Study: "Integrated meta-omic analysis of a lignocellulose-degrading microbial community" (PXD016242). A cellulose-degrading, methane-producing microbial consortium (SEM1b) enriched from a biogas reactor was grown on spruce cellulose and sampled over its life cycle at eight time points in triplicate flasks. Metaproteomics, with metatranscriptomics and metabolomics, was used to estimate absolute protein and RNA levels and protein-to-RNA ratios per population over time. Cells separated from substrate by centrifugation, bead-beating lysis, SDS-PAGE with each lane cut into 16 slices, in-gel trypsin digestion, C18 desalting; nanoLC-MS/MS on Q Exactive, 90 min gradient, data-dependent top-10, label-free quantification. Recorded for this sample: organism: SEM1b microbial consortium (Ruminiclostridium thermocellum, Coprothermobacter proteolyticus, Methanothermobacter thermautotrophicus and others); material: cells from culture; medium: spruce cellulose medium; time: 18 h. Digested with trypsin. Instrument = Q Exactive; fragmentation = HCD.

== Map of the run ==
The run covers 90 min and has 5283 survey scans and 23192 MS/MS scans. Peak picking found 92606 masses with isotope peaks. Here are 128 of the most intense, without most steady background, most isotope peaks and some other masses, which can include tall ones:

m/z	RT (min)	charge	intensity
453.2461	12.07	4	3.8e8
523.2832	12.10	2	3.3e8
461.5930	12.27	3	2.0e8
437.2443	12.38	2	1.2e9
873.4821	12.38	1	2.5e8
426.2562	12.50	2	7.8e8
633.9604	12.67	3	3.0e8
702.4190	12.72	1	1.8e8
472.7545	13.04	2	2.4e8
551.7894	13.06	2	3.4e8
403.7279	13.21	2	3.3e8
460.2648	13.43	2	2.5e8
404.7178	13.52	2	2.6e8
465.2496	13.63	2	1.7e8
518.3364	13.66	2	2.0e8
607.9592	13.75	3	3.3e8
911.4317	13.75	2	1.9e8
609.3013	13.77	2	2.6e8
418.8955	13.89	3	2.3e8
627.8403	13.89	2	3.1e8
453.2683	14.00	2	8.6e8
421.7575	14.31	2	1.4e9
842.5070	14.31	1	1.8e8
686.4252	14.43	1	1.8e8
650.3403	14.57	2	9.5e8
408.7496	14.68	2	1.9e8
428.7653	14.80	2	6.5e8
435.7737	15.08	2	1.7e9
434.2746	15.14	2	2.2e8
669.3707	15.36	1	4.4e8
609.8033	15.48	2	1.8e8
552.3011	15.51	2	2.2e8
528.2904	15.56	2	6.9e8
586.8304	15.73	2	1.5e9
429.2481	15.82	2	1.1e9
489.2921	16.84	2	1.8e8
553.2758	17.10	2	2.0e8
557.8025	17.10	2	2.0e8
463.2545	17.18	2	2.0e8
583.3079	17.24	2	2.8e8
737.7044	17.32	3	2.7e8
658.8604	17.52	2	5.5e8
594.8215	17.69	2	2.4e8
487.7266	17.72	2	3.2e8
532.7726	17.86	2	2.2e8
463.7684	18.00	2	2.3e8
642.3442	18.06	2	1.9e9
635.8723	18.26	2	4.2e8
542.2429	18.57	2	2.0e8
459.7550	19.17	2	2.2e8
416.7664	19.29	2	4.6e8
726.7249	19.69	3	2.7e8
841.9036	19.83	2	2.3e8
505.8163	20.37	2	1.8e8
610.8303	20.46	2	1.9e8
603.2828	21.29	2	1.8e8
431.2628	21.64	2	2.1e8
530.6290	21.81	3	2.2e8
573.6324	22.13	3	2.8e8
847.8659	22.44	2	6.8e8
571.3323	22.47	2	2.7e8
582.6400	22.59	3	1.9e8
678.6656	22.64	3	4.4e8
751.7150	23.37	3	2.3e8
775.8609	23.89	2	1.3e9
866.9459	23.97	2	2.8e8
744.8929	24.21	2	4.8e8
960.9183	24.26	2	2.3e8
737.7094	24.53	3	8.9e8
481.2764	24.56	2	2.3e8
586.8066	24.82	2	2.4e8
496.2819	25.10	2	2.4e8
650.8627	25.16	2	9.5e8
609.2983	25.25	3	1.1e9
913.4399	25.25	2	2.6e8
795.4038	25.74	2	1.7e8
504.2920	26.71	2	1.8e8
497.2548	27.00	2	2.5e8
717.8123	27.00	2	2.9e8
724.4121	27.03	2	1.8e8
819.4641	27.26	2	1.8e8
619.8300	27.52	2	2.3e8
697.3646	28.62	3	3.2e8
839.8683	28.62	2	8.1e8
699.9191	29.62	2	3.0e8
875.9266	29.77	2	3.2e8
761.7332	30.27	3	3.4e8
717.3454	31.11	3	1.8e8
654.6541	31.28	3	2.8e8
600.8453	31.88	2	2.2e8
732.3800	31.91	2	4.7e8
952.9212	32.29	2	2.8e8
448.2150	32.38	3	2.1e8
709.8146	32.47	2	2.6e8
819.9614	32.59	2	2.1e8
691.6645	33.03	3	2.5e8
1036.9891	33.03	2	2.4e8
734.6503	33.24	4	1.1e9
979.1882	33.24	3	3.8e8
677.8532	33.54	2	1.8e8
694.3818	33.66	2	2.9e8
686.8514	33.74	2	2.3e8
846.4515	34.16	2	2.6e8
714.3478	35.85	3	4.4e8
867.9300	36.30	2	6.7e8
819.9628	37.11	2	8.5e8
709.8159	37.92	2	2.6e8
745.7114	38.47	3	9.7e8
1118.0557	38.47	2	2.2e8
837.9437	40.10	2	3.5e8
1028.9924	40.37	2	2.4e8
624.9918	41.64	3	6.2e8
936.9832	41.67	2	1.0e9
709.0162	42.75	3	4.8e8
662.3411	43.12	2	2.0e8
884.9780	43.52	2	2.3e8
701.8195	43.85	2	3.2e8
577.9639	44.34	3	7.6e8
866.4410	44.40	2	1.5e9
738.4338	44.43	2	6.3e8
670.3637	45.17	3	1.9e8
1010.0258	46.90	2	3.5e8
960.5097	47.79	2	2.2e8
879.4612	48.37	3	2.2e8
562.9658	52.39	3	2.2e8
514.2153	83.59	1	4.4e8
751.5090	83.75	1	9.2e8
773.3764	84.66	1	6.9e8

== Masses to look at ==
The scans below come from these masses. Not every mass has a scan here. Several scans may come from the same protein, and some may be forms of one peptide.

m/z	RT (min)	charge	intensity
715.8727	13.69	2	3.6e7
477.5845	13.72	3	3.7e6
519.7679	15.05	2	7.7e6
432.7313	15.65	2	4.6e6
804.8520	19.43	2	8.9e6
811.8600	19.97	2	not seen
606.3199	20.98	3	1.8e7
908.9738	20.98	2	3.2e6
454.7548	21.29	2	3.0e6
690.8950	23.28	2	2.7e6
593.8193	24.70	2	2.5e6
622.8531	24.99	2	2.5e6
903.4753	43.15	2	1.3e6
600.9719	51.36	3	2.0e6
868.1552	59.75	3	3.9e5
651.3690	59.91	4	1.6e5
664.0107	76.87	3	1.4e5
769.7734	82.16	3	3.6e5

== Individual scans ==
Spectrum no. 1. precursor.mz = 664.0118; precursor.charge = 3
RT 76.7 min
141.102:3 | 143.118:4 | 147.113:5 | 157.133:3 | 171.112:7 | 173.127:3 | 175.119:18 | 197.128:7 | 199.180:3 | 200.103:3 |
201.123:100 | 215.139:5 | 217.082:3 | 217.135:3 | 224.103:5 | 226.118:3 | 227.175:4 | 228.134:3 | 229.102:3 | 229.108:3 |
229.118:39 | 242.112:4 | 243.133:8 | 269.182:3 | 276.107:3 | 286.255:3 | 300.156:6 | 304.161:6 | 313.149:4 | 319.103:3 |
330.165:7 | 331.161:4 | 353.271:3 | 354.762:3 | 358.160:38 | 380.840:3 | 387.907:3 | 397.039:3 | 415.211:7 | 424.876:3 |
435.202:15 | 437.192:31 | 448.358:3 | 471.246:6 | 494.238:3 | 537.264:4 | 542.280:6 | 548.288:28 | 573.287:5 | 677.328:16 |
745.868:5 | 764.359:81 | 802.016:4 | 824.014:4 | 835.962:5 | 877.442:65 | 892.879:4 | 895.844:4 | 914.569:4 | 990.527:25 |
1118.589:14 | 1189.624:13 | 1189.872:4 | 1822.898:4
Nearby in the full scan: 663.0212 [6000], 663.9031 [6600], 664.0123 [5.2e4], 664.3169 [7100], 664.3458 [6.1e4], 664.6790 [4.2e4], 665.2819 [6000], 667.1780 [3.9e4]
Peptide: DIELASTAAQIISEIMER - firm
Source protein: HEAT repeat domain-containing protein (Cthe_2765, A3DJ35, Acetivibrio thermocellus)
Assignments: a2 201.123, y6 764.359, y7 877.442, b2 229.118, b3 358.160, y4 548.288, y8 990.527, y1 175.119, y5 677.328, y3 435.202, y9 1118.589, y10 1189.624, internal-IE 243.133, a3 330.165, b4 471.246, b5 542.280, y2 304.161, internal-IE-CO 215.139, internal-ASTA 331.161, internal-II 227.175, internal-AQ 200.103, internal-SE 217.082, internal-II-CO 199.180

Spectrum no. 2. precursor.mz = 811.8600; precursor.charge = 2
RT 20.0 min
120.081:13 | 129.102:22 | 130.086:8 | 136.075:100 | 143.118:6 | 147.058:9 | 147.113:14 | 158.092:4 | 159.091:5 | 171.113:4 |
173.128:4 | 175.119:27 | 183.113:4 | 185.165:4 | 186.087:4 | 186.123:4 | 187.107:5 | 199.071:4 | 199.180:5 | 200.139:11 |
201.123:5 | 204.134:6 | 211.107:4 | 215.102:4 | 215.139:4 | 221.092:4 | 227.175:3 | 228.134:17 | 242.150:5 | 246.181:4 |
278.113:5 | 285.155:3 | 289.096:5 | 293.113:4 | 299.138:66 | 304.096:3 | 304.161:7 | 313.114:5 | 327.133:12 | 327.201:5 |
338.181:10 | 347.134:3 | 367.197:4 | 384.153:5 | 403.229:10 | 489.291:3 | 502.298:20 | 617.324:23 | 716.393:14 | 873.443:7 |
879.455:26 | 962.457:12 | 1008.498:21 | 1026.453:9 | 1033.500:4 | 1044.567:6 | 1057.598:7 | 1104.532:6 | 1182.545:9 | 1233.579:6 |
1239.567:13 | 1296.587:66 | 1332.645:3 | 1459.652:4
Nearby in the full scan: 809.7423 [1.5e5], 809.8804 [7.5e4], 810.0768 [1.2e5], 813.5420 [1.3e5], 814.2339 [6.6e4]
Peptide: YYGGC(+71.04)EYVDVVER - good
Source protein: Serine hydroxymethyltransferase (glyA, L7VM08, Thermoclostridium stercorarium)
Assignments: immonium Y 136.075, a2 299.138, y11 1296.587, y1 175.119, y7 879.455, y5 617.324, y8 1008.498, y4 502.298, y6 716.393, y10 1239.567, b2 327.133, y3 403.229, y9 1182.545, y2 304.161, b3 384.153, internal-GGC(+71.04) 289.096, internal-YGG 278.113, internal-VD-CO 187.107, internal-YG 221.092, y12 1459.652, internal-VD 215.102, internal-EY 293.113, y1-NH3 158.092, internal-C(+71.04)E 304.096

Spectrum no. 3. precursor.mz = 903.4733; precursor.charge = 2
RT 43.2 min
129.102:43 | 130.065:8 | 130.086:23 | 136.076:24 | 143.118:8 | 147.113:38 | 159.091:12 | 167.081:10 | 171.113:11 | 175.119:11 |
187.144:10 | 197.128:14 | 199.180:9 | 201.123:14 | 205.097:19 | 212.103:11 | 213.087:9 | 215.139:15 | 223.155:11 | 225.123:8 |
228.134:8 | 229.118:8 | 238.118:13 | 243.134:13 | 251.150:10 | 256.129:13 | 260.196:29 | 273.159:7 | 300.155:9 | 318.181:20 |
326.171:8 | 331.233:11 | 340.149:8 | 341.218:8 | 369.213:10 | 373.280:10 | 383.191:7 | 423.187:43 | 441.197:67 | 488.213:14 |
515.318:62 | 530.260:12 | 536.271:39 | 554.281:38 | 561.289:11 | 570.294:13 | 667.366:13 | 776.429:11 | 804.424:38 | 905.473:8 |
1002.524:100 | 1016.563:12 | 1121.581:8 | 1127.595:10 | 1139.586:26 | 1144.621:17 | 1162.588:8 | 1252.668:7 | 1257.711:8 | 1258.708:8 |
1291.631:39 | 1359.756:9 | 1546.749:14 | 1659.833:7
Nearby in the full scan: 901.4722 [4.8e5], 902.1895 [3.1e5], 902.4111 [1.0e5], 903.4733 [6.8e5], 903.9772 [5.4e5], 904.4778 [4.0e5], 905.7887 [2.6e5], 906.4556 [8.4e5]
Peptide: (-17.03)-QLDTLLHPNFEPSALK - firm
Source protein: Pyruvate, phosphate dikinase (Cthe_1308, A3DF11, Acetivibrio thermocellus)
Assignments: y9 1002.524, b4 441.197, y5 515.318, b4-H2O 423.187, y1-H2O 129.102, b11 1291.631, b5-H2O 536.271, y1 147.113, b7 804.424, b5 554.281, y2 260.196, y10 1139.586, y1-NH3 130.086, internal-TL 215.139, b14 1546.749, internal-LD-CO 201.123, a2 197.128, internal-PNFE 488.213, internal-PSA 256.129, internal-PSA-H2O 238.118, b6 667.366, y10++ 570.294, a7 776.429, internal-PN 212.103, internal-LH-CO 223.155, y3 331.233, y10-H2O++ 561.289, internal-TL-CO 187.144, internal-PSAL 369.213, internal-LH 251.150, y8 905.473, b3 340.149, b10 1162.588, y10-H2O 1121.581, internal-LD 229.118, b2 225.123, y11 1252.668, b15 1659.833

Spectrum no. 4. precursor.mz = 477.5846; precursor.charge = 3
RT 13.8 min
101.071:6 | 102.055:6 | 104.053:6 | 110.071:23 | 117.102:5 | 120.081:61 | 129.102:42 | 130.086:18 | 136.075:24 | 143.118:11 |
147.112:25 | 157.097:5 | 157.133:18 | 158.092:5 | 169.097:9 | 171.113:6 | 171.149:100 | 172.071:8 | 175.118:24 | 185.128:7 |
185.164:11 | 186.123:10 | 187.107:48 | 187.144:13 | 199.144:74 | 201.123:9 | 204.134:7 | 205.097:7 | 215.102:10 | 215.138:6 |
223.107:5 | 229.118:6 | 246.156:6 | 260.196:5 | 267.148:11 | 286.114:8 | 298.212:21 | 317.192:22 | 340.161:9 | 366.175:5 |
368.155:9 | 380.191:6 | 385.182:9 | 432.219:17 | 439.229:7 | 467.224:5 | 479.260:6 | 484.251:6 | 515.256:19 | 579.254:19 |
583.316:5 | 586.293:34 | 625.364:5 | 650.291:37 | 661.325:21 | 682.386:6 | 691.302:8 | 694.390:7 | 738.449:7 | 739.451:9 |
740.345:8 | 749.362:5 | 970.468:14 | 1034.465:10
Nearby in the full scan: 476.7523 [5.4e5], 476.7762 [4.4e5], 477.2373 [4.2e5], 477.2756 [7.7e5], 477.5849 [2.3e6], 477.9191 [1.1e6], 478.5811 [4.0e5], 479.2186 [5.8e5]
Peptide: VVVVGGGNVAM(+15.99)DAAR - firm
Source protein: NADH:ubiquinone oxidoreductase, NADH-binding (51 kD) subunit (Anamo_0025, I4BTU2, Acetomicrobium mobile)
Assignments: a2 171.149, b2 199.144, y6 650.291, y6-CH4SO 586.293, y1 175.118, y3 317.192, b3 298.212, y5-CH4SO 515.256, y5 579.254, y4 432.219, y11-CH4SO 970.468, y11 1034.465, internal-GGGN 286.114, internal-GGG 172.071, immonium M 104.053, b8 682.386, y2 246.156, y7 749.362, y1-NH3 158.092, y7-H2O++ 366.175

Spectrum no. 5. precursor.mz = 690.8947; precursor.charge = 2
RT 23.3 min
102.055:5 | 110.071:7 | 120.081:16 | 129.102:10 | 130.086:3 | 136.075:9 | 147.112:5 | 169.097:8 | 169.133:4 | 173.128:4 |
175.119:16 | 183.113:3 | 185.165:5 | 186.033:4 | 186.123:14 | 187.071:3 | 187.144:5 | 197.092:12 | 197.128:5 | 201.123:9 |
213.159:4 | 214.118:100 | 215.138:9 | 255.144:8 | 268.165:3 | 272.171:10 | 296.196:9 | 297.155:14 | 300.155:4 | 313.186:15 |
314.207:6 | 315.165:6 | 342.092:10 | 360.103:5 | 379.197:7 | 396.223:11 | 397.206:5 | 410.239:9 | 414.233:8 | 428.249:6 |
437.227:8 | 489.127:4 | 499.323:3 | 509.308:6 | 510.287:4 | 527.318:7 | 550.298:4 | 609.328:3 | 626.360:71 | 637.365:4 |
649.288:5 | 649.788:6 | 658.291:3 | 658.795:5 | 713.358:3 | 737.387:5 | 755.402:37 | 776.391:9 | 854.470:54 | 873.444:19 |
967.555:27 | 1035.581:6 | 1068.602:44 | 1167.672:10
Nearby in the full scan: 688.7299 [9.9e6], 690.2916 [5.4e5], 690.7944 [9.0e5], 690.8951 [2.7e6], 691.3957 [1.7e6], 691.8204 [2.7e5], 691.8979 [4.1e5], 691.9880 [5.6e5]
Peptide: VNVTLVEPGSLPR - firm
Source protein: Coenzyme F390 synthetase II (MTH_1855, O27883, Methanothermobacter thermautotrophicus)
Assignments: b2 214.118, y6 626.360, y8 854.470, y10 1068.602, y7 755.402, y9 967.555, y1 175.119, b3 313.186, a2 186.123, internal-NVT-H2O 297.155, b2-NH3 197.092, b4-H2O 396.223, y11 1167.672, y2 272.171, internal-TL 215.138, internal-VTL-H2O 296.196, internal-VT 201.123, b4 414.233, y2-NH3 255.144, b5 527.318, internal-NVT 315.165, b5-H2O 509.308, internal-VTL 314.207, internal-NVTL 428.249, internal-TL-CO 187.144, internal-LV-CO 185.165, internal-TL-H2O 197.128, y7-H2O 737.387, b4-NH3 397.206, immonium E 102.055, internal-VT-CO 173.128, b5-NH3 510.287, internal-LV 213.159, internal-VT-H2O 183.113, y6-NH3 609.328, a5 499.323

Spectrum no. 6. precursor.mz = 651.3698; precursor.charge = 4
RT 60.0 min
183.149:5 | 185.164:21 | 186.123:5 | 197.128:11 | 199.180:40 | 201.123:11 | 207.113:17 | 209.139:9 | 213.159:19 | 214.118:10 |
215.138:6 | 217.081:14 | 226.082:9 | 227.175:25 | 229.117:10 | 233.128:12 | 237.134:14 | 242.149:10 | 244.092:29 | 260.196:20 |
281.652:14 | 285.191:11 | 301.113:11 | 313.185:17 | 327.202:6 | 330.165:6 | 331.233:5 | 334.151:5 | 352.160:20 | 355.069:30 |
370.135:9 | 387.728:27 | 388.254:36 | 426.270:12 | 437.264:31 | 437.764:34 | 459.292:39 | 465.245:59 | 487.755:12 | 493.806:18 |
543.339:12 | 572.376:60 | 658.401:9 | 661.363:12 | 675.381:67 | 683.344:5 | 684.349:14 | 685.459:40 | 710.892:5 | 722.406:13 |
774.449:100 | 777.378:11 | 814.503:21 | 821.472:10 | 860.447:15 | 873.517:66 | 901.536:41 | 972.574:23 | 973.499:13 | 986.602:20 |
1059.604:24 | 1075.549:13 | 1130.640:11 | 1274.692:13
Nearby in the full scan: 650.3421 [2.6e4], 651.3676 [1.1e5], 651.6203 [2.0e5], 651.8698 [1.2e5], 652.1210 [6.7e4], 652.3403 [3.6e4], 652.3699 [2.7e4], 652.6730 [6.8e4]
Peptide: HVDIPLVVLVNEGSASASEILAGAIK - firm
Source protein: C-terminal processing peptidase-3. Serine peptidase. MEROPS family S41A (SAMN05660923_00983, A0A1H2V0N8, Tepidimicrobium xylanilyticum)
Assignments: b7 774.449, b6 675.381, b8 873.517, y6 572.376, b4 465.245, y9 901.536, y7 685.459, internal-IL-CO 199.180, y5 459.292, y4 388.254, b8++ 13C 437.764, b8++ 437.264, internal-NE 244.092, b7++ 387.728, internal-IL 227.175, y11 1059.604, y10 972.574, internal-LV-CO 185.164, y8 814.503, b3 352.160, y2 260.196, b9 986.602, internal-LV 213.159, b9++ 493.806, internal-LAGA 313.185, b2 237.134, b5++ 281.652, internal-SE 217.081, y14 1274.692, b10++ 543.339, b4++ 233.128, internal-VLVN 426.270, y12 1130.640, internal-DI-CO 201.123, internal-NEG 301.113, internal-LAG 242.149, internal-VN 214.118, internal-DI 229.117, internal-NE-H2O 226.082, a2 209.139, internal-SEI 330.165, internal-LVN 327.202, internal-VN-CO 186.123, y3 331.233, b3-H2O 334.151

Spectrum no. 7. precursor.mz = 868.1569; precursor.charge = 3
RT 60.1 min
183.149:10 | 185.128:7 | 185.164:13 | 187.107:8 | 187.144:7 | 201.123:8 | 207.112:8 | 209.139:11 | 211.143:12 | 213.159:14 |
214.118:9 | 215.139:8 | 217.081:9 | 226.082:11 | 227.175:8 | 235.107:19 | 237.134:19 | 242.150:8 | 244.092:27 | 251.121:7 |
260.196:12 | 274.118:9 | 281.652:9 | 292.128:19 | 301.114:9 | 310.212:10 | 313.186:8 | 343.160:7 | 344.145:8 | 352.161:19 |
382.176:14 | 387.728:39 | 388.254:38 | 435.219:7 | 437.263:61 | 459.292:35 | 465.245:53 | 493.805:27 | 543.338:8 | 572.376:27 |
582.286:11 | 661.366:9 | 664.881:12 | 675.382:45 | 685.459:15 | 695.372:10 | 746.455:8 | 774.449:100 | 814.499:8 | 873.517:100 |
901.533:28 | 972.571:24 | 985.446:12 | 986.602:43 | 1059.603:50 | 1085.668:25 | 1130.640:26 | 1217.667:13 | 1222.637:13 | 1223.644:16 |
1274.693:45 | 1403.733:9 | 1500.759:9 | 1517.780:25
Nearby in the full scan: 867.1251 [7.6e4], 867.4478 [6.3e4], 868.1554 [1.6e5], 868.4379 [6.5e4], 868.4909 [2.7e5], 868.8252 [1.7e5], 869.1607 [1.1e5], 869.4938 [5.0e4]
The same neutral mass as scan 6, in a different charge state and at about the same time. Shared peaks include that scan's y6, y7, y8, y9, y10, y11, y12 and y14.
Peptide: HVDIPLVVLVNEGSASASEILAGAIK - firm
Source protein: C-terminal processing peptidase-3. Serine peptidase. MEROPS family S41A (SAMN05660923_00983, A0A1H2V0N8, Tepidimicrobium xylanilyticum)
Assignments: b7 774.449, b8 873.517, b8++ 437.263, b4 465.245, y11 1059.603, y14 1274.693, b6 675.382, b9 986.602, b7++ 387.728, y4 388.254, y5 459.292, y9 901.533, y6 572.376, internal-NE 244.092, b9++ 493.805, y12 1130.640, y16 1517.780, b10 1085.668, y10 972.571, b3 352.161, b2 237.134, y7 685.459, internal-LV 213.159, y13 1217.667, internal-LV-CO 185.164, y2 260.196, internal-IP 211.143, b12++ 664.881, internal-NE-H2O 226.082, a2 209.139, internal-PLV 310.212, internal-IP-CO 183.149, b5++ 281.652, y15 1403.733, internal-SE 217.081, internal-NEG 301.114, internal-VN 214.118, y16-NH3 1500.759, internal-LAG 242.150, a7 746.455, internal-LAGA 313.186, y8 814.499, b10++ 543.338, internal-IL 227.175, internal-VNE 343.160, internal-LA 185.128

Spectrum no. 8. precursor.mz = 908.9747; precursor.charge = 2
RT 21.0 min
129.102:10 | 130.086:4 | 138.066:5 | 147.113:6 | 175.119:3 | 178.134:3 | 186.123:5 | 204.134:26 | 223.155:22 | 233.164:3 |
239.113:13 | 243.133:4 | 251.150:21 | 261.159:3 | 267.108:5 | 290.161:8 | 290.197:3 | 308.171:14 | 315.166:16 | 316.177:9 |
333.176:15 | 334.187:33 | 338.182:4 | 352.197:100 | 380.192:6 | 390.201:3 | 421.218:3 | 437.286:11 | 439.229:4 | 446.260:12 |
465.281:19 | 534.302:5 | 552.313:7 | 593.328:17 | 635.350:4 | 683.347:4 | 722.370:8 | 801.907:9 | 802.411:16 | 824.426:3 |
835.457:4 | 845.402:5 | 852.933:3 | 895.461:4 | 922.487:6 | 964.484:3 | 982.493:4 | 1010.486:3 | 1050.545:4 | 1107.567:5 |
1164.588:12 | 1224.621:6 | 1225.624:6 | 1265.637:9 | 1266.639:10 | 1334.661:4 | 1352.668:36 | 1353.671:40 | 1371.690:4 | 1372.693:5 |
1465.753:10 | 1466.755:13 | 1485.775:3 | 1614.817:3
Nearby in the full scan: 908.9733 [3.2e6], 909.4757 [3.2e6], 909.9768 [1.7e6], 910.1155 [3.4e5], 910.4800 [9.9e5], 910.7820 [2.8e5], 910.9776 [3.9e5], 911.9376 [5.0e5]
Peptide: ITHISTGGGASLEFLEGK - firm
Source protein: Phosphoglycerate kinase (pgk, A3DBQ0, Acetivibrio thermocellus)
Assignments: b3 352.197, b14-H2O 1353.671, y14 1352.668, b3-H2O 334.187, y2 204.134, internal-HI-CO 223.155, internal-HI 251.150, b4 465.281, y5 593.328, y16++ 13C 802.411, y3-H2O 315.166, y3 333.176, b15-H2O 1466.755, internal-TH 239.113, y4 446.260, y12 1164.588, a4 437.286, y1-H2O 129.102, y13 13C 1266.639, y15 1465.753, y16++ 801.907, y13 1265.637, y6 722.370, b5 552.313, b13 13C 1225.624, b13 1224.621, y8 922.487, y1 147.113, y2-H2O 186.123, b14 13C 1372.693, b5-H2O 534.302, y11 1107.567, y14-H2O 1334.661, b14 1371.690, internal-LE 243.133, b10-H2O++ 439.229, y7 835.457, b11 982.493, y1-NH3 130.086, internal-HIS 338.182, b10 895.461, b6-H2O 635.350, y10 1050.545, internal-FL 261.159, internal-LEF 390.201, b11-H2O 964.484, internal-FL-CO 233.164, b9 824.426

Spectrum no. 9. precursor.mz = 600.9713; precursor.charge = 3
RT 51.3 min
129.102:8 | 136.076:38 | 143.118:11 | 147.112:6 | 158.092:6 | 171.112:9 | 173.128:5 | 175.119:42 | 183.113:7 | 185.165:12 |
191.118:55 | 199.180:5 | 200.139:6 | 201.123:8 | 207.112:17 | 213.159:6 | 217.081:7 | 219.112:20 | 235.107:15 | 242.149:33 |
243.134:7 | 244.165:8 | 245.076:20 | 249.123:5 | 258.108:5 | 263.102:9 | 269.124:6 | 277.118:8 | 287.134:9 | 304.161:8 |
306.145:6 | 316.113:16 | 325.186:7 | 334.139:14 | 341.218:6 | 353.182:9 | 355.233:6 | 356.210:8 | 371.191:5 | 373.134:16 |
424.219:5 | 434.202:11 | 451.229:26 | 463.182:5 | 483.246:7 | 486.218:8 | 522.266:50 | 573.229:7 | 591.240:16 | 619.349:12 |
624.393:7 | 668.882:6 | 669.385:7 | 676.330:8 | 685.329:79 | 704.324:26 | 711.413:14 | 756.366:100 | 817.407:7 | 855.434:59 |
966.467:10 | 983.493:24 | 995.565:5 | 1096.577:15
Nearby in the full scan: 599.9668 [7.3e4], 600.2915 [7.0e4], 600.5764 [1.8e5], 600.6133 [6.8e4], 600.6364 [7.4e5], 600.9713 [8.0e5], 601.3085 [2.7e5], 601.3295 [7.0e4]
Peptide: none found

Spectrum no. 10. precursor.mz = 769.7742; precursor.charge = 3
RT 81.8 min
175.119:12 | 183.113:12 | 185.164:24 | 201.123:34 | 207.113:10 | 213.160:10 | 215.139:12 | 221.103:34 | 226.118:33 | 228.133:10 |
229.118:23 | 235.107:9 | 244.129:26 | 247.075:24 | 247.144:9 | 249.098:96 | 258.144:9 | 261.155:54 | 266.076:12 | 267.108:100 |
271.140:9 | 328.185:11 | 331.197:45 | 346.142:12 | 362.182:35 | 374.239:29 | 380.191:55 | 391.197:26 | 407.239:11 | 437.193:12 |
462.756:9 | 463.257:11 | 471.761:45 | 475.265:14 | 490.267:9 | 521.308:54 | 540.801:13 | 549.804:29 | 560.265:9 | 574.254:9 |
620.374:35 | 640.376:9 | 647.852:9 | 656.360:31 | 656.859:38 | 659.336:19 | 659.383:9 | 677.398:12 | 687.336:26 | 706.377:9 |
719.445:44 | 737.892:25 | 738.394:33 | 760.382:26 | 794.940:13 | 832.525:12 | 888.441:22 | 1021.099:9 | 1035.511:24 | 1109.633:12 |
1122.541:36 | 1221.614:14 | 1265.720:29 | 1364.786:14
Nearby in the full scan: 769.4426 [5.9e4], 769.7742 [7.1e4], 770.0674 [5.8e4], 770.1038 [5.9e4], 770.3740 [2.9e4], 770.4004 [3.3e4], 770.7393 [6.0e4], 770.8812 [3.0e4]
Peptide: no confident match
Seems to contain ions of: EHILLAHQVGVNYIVVFLNK [z=3] - y2 261.155, b2 267.108, y3 374.239, b3 380.191, y4 521.308, y5 620.374, b6 677.398, y6 719.445, y7 832.525, y9 1109.633, y11 1265.720, y12 1364.786

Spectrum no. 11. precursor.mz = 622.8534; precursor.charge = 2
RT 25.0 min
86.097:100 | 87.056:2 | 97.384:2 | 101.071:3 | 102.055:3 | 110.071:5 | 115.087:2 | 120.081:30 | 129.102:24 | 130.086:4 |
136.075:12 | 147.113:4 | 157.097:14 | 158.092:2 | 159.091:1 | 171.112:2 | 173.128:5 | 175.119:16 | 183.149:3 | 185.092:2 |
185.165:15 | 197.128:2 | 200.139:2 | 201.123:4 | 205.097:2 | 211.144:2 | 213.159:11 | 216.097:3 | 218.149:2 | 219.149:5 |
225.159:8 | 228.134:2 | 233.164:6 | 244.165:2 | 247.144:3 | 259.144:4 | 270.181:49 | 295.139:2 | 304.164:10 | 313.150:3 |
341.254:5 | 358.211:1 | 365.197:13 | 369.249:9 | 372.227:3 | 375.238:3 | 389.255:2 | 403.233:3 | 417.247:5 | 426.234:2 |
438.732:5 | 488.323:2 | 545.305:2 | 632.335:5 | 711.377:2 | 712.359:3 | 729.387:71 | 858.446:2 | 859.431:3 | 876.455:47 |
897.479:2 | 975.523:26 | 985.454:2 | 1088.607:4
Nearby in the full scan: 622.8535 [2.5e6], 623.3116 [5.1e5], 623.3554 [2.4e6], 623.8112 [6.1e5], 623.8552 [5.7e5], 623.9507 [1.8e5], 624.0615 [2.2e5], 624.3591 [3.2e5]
Peptide: GVIVFPSQIER - firm
Source protein: Coenzyme F390 synthetase II (MTH_1855, O27883, Methanothermobacter thermautotrophicus)
Assignments: immonium L/I 86.097, y6 729.387, b3 270.181, y7 876.455, immonium F 120.081, y8 975.523, a2 129.102, y1 175.119, internal-VI-CO 185.165, b2 157.097, y6++ 365.197, internal-VI 213.159, y2 304.164, b4 369.249, y5 632.335, y7++ 438.732, y3 417.247, a4 341.254, internal-VF-CO 219.149, y9 1088.607, y6-NH3 712.359, internal-PSQ 313.150, internal-VF 247.144, immonium E 102.055, immonium Q 101.071, internal-SQ 216.097, y7-NH3 859.431, y6-H2O 711.377, internal-PSQ-H2O 295.139, y7-H2O 858.446, y4 545.305, internal-PS 185.092, internal-PSQI 426.234, y1-NH3 158.092

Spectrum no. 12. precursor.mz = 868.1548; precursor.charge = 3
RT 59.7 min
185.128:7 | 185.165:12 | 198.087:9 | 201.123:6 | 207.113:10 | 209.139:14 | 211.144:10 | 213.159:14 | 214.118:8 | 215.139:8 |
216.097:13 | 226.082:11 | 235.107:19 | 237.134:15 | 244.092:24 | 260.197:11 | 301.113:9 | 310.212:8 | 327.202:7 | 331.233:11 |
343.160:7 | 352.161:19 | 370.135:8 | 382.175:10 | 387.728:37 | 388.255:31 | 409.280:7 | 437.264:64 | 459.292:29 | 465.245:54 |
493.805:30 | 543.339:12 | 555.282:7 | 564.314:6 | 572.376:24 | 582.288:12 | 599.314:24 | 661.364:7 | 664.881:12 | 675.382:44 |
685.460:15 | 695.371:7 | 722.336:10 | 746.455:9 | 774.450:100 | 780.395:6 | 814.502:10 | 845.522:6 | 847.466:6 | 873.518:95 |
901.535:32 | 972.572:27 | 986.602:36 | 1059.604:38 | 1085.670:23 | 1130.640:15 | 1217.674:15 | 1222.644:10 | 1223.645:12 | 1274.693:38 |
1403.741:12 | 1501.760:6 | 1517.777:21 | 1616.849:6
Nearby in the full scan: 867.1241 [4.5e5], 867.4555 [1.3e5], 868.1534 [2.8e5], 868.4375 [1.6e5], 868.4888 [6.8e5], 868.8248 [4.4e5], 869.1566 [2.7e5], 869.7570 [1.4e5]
Same precursor as scan 7 and at about the same time. Recurring here: that scan's y9, y10, y11, y12, y13, y14, y15 and y16.
Peptide: HVDIPLVVLVNEGSASASEILAGAIK - firm
Source protein: C-terminal processing peptidase-3. Serine peptidase. MEROPS family S41A (SAMN05660923_00983, A0A1H2V0N8, Tepidimicrobium xylanilyticum)
Assignments: b7 774.450, b8 873.518, b8++ 437.264, b4 465.245, b6 675.382, y11 1059.604, y14 1274.693, b7++ 387.728, b9 986.602, y9 901.535, y4 388.255, b9++ 493.805, y5 459.292, y10 972.572, internal-NE 244.092, y6 572.376, b10 1085.670, y16 1517.777, b3 352.161, b2 237.134, y12 1130.640, y7 685.460, y13 1217.674, internal-LV 213.159, a2 209.139, internal-GSA 216.097, internal-LV-CO 185.165, y15 1403.741, b12++ 664.881, b10++ 543.339, y3 331.233, internal-NE-H2O 226.082, y2 260.197, y8 814.502, internal-IP 211.144, internal-GSA-H2O 198.087, a7 746.455, internal-NEG 301.113, internal-PLV 310.212, internal-VN 214.118, internal-PLVV 409.280, internal-LA 185.128, internal-VNE 343.160, internal-LVN 327.202, a8 845.522, y17 1616.849

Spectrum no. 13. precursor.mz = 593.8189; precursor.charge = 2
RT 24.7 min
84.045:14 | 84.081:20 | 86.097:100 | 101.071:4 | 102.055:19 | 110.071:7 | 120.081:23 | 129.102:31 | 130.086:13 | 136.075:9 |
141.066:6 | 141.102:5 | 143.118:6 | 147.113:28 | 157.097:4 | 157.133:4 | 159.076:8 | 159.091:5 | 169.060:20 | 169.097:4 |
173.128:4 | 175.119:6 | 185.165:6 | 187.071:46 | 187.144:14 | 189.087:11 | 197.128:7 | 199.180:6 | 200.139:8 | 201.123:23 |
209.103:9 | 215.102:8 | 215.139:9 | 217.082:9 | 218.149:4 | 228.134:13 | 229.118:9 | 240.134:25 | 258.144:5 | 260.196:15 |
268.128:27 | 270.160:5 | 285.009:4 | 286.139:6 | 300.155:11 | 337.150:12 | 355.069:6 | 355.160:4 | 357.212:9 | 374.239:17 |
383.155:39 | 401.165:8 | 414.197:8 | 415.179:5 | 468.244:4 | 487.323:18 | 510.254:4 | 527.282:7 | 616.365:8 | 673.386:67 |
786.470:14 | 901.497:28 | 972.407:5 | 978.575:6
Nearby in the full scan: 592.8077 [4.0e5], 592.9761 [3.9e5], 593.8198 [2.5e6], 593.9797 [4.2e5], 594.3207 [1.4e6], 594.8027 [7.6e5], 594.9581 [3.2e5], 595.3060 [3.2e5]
Peptide: EGVDIGELNLK - firm
Source protein: Coenzyme F390 synthetase II (MTH_1855, O27883, Methanothermobacter thermautotrophicus)
Assignments: immonium L/I 86.097, y6 673.386, b2 187.071, b4-H2O 383.155, y1-H2O 129.102, y8 901.497, y1 147.113, b3-H2O 268.128, internal-DI-CO 201.123, immonium K-NH3 84.081, b2-H2O 169.060, a1 102.055, y4 487.323, y3 374.239, y2 260.196, immonium E-H2O 84.045, y7 786.470, internal-LN 228.134, y1-NH3 130.086, internal-IGE 300.155, y3-NH3 357.212, internal-DI 229.118, a2 159.076, internal-GELN 414.197, b4 401.165, internal-VD 215.102, y5 616.365, internal-LN-CO 200.139, b3 286.139, internal-DIGE 415.179, a3 258.144, internal-GV 157.097

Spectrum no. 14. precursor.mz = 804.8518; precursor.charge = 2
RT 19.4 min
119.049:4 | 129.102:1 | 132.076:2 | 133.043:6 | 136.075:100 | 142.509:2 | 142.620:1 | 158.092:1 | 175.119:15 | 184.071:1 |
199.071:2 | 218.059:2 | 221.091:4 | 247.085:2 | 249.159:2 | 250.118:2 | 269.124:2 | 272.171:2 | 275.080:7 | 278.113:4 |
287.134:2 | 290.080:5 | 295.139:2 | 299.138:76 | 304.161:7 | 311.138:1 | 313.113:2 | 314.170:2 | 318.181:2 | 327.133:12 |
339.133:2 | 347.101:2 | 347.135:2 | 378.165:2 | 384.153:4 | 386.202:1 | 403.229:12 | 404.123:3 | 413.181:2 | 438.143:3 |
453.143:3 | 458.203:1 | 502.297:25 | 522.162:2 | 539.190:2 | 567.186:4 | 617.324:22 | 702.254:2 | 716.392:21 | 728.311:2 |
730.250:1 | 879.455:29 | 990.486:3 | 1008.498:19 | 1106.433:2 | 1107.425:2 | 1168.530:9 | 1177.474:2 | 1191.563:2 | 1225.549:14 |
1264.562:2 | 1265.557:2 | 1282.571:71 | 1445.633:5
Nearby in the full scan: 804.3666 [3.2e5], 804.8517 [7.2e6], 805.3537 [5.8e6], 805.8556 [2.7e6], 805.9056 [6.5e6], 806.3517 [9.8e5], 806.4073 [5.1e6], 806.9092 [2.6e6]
Against scan 2, the neutral mass is about 14.02 Da lighter. Shared peaks include that scan's y1, y2, y3, y4, y5, y6, y7 and y8. Shifted by that mass: that scan's y9 to 1168.530, y10 to 1225.549, y11 to 1282.571, y12 to 1445.633.
Peptide: YYGGC(+57.02)EYVDVVER - firm
Source protein: Serine hydroxymethyltransferase (glyA, L7VM08, Thermoclostridium stercorarium)
Assignments: immonium Y 136.075, a2 299.138, y11 1282.571, y7 879.455, y4 502.297, y5 617.324, y6 716.392, y8 1008.498, y1 175.119, y10 1225.549, b2 327.133, y3 403.229, y9 1168.530, y2 304.161, internal-GGC(+57.02) 275.080, immonium C(cam) 133.043, y12 1445.633, internal-C(+57.02)E 290.080, internal-YGG 278.113, b3 384.153, internal-YG 221.091, y8-H2O 990.486, internal-GGC(+57.02)E 404.123, internal-C(+57.02)EY 453.143, internal-YGGC(+57.02) 438.143, internal-GC(+57.02) 218.059, a6 702.254, y11-H2O 13C 1265.557, y2-NH3 287.134, internal-YVD 378.165, y11-H2O 1264.562, internal-VDV 314.170, internal-GC(+57.02)E 347.101, b6 730.250, y1-NH3 158.092, y3-NH3 386.202

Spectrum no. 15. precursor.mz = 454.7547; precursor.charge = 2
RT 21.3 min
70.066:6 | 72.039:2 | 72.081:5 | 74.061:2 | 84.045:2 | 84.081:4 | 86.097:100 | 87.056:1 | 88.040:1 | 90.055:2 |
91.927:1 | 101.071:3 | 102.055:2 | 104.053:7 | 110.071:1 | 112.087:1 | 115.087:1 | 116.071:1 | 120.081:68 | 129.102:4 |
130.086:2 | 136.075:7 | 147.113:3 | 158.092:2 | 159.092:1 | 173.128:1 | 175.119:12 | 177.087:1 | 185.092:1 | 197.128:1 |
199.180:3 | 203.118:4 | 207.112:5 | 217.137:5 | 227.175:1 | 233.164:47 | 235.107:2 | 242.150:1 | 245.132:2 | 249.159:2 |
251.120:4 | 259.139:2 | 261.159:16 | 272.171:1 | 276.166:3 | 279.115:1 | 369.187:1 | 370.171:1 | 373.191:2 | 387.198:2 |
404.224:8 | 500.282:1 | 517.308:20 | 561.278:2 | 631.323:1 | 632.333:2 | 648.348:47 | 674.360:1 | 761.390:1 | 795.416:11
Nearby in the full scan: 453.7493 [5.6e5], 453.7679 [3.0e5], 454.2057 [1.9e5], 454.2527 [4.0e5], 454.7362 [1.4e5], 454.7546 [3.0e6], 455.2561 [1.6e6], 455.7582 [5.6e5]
Peptide: LFMLQTR - firm
Source protein: Pyruvate, phosphate dikinase (Cthe_1308, A3DF11, Acetivibrio thermocellus)
Assignments: immonium L/I 86.097, immonium F 120.081, a2 233.164, y5 648.348, y4 517.308, b2 261.159, y1 175.119, y6 795.416, y3 404.224, immonium M 104.053, internal-ML-CO 217.137, internal-FM-CO 251.120, y2 276.166, immonium Q 101.071, y1-NH3 158.092, immonium Q-NH3 84.045, y2-NH3 259.139, y3-NH3 387.198, immonium T 74.061, internal-MLQ 373.191, internal-ML 245.132, internal-FM 279.115, internal-LQ 242.150, immonium R-NH3 112.087, y4-NH3 500.282, y5-NH3 631.323

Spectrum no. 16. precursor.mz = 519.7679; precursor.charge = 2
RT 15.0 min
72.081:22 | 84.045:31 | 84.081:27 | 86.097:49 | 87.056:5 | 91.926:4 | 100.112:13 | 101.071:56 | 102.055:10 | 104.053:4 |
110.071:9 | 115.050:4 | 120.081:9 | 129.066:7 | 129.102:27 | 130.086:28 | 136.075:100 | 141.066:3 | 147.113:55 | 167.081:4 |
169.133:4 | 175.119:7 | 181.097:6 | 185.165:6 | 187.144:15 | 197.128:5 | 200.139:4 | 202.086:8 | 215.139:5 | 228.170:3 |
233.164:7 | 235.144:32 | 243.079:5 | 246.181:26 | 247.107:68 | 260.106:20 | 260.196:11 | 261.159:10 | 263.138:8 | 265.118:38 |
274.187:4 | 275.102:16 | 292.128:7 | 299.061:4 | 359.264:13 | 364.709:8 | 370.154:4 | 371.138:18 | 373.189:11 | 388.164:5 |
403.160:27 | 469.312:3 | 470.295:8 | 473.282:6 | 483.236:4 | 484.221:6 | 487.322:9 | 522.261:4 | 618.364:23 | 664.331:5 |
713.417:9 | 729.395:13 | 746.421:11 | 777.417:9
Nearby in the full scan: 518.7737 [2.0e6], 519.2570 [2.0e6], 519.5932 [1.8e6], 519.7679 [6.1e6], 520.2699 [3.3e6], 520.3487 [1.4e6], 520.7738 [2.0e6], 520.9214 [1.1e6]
Peptide: EYQMQIVK - firm
Source protein: Serine hydroxymethyltransferase (glyA, L7VM08, Thermoclostridium stercorarium)
Assignments: immonium Y 136.075, immonium Q 101.071, y1 147.113, immonium L/I 86.097, a2 265.118, immonium E-H2O 84.045, y1-NH3 130.086, b3-H2O 403.160, immonium K-NH3 84.081, y1-H2O 129.102, y2 246.181, y5 618.364, immonium V 72.081, internal-QM 260.106, b2-H2O 275.102, y6-NH3 729.395, y3 359.264, y6 746.421, internal-MQI 373.189, a1 102.055, y4 487.322, y4-NH3 470.295, internal-YQ 292.128, internal-QMQ 388.164, immonium M 104.053, y4-H2O 469.312, y2-H2O 228.170

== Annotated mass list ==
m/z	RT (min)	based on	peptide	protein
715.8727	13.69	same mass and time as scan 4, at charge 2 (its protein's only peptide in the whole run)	VVVVGGGNVAM(+15.99)DAAR	NADH:ubiquinone oxidoreductase, NADH-binding (51 kD) subunit (I4BTU2) (rests on one peptide)
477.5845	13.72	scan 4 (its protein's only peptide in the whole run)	VVVVGGGNVAM(+15.99)DAAR	NADH:ubiquinone oxidoreductase, NADH-binding (51 kD) subunit (I4BTU2) (rests on one peptide)
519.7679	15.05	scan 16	EYQMQIVK	glyA
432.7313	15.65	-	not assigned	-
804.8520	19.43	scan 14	YYGGC(+57.02)EYVDVVER	glyA
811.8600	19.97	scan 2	YYGGC(+71.04)EYVDVVER	glyA
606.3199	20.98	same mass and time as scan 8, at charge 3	ITHISTGGGASLEFLEGK	pgk
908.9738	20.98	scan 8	ITHISTGGGASLEFLEGK	pgk
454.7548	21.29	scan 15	LFMLQTR	Pyruvate, phosphate dikinase (A3DF11)
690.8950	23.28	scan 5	VNVTLVEPGSLPR	Coenzyme F390 synthetase II (O27883)
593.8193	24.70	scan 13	EGVDIGELNLK	Coenzyme F390 synthetase II (O27883)
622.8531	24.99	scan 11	GVIVFPSQIER	Coenzyme F390 synthetase II (O27883)
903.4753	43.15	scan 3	(-17.03)-QLDTLLHPNFEPSALK	Pyruvate, phosphate dikinase (A3DF11)
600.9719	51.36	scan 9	not assigned	-
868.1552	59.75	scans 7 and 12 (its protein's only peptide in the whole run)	HVDIPLVVLVNEGSASASEILAGAIK	C-terminal processing peptidase-3. Serine peptidase. MEROPS family S41A (A0A1H2V0N8) (rests on one peptide)
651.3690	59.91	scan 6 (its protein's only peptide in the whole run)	HVDIPLVVLVNEGSASASEILAGAIK	C-terminal processing peptidase-3. Serine peptidase. MEROPS family S41A (A0A1H2V0N8) (rests on one peptide)
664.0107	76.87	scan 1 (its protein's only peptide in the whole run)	DIELASTAAQIISEIMER	HEAT repeat domain-containing protein (A3DJ35) (rests on one peptide)
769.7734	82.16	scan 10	not assigned	-

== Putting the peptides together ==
- Scans 2, 14 and 16: 2 peptides of Serine hydroxymethyltransferase (glyA, L7VM08, Thermoclostridium stercorarium). These scans cover residues 62-74 and 282-289 of its 411 residues.
- Scans 3 and 15: 2 peptides of Pyruvate, phosphate dikinase (Cthe_1308, A3DF11, Acetivibrio thermocellus). These scans cover residues 330-336 and 371-386 of its 883 residues.
- Scans 5, 11 and 13: 3 peptides of Coenzyme F390 synthetase II (MTH_1855, O27883, Methanothermobacter thermautotrophicus). These scans cover residues 195-205, 334-344 and 406-418 of its 433 residues.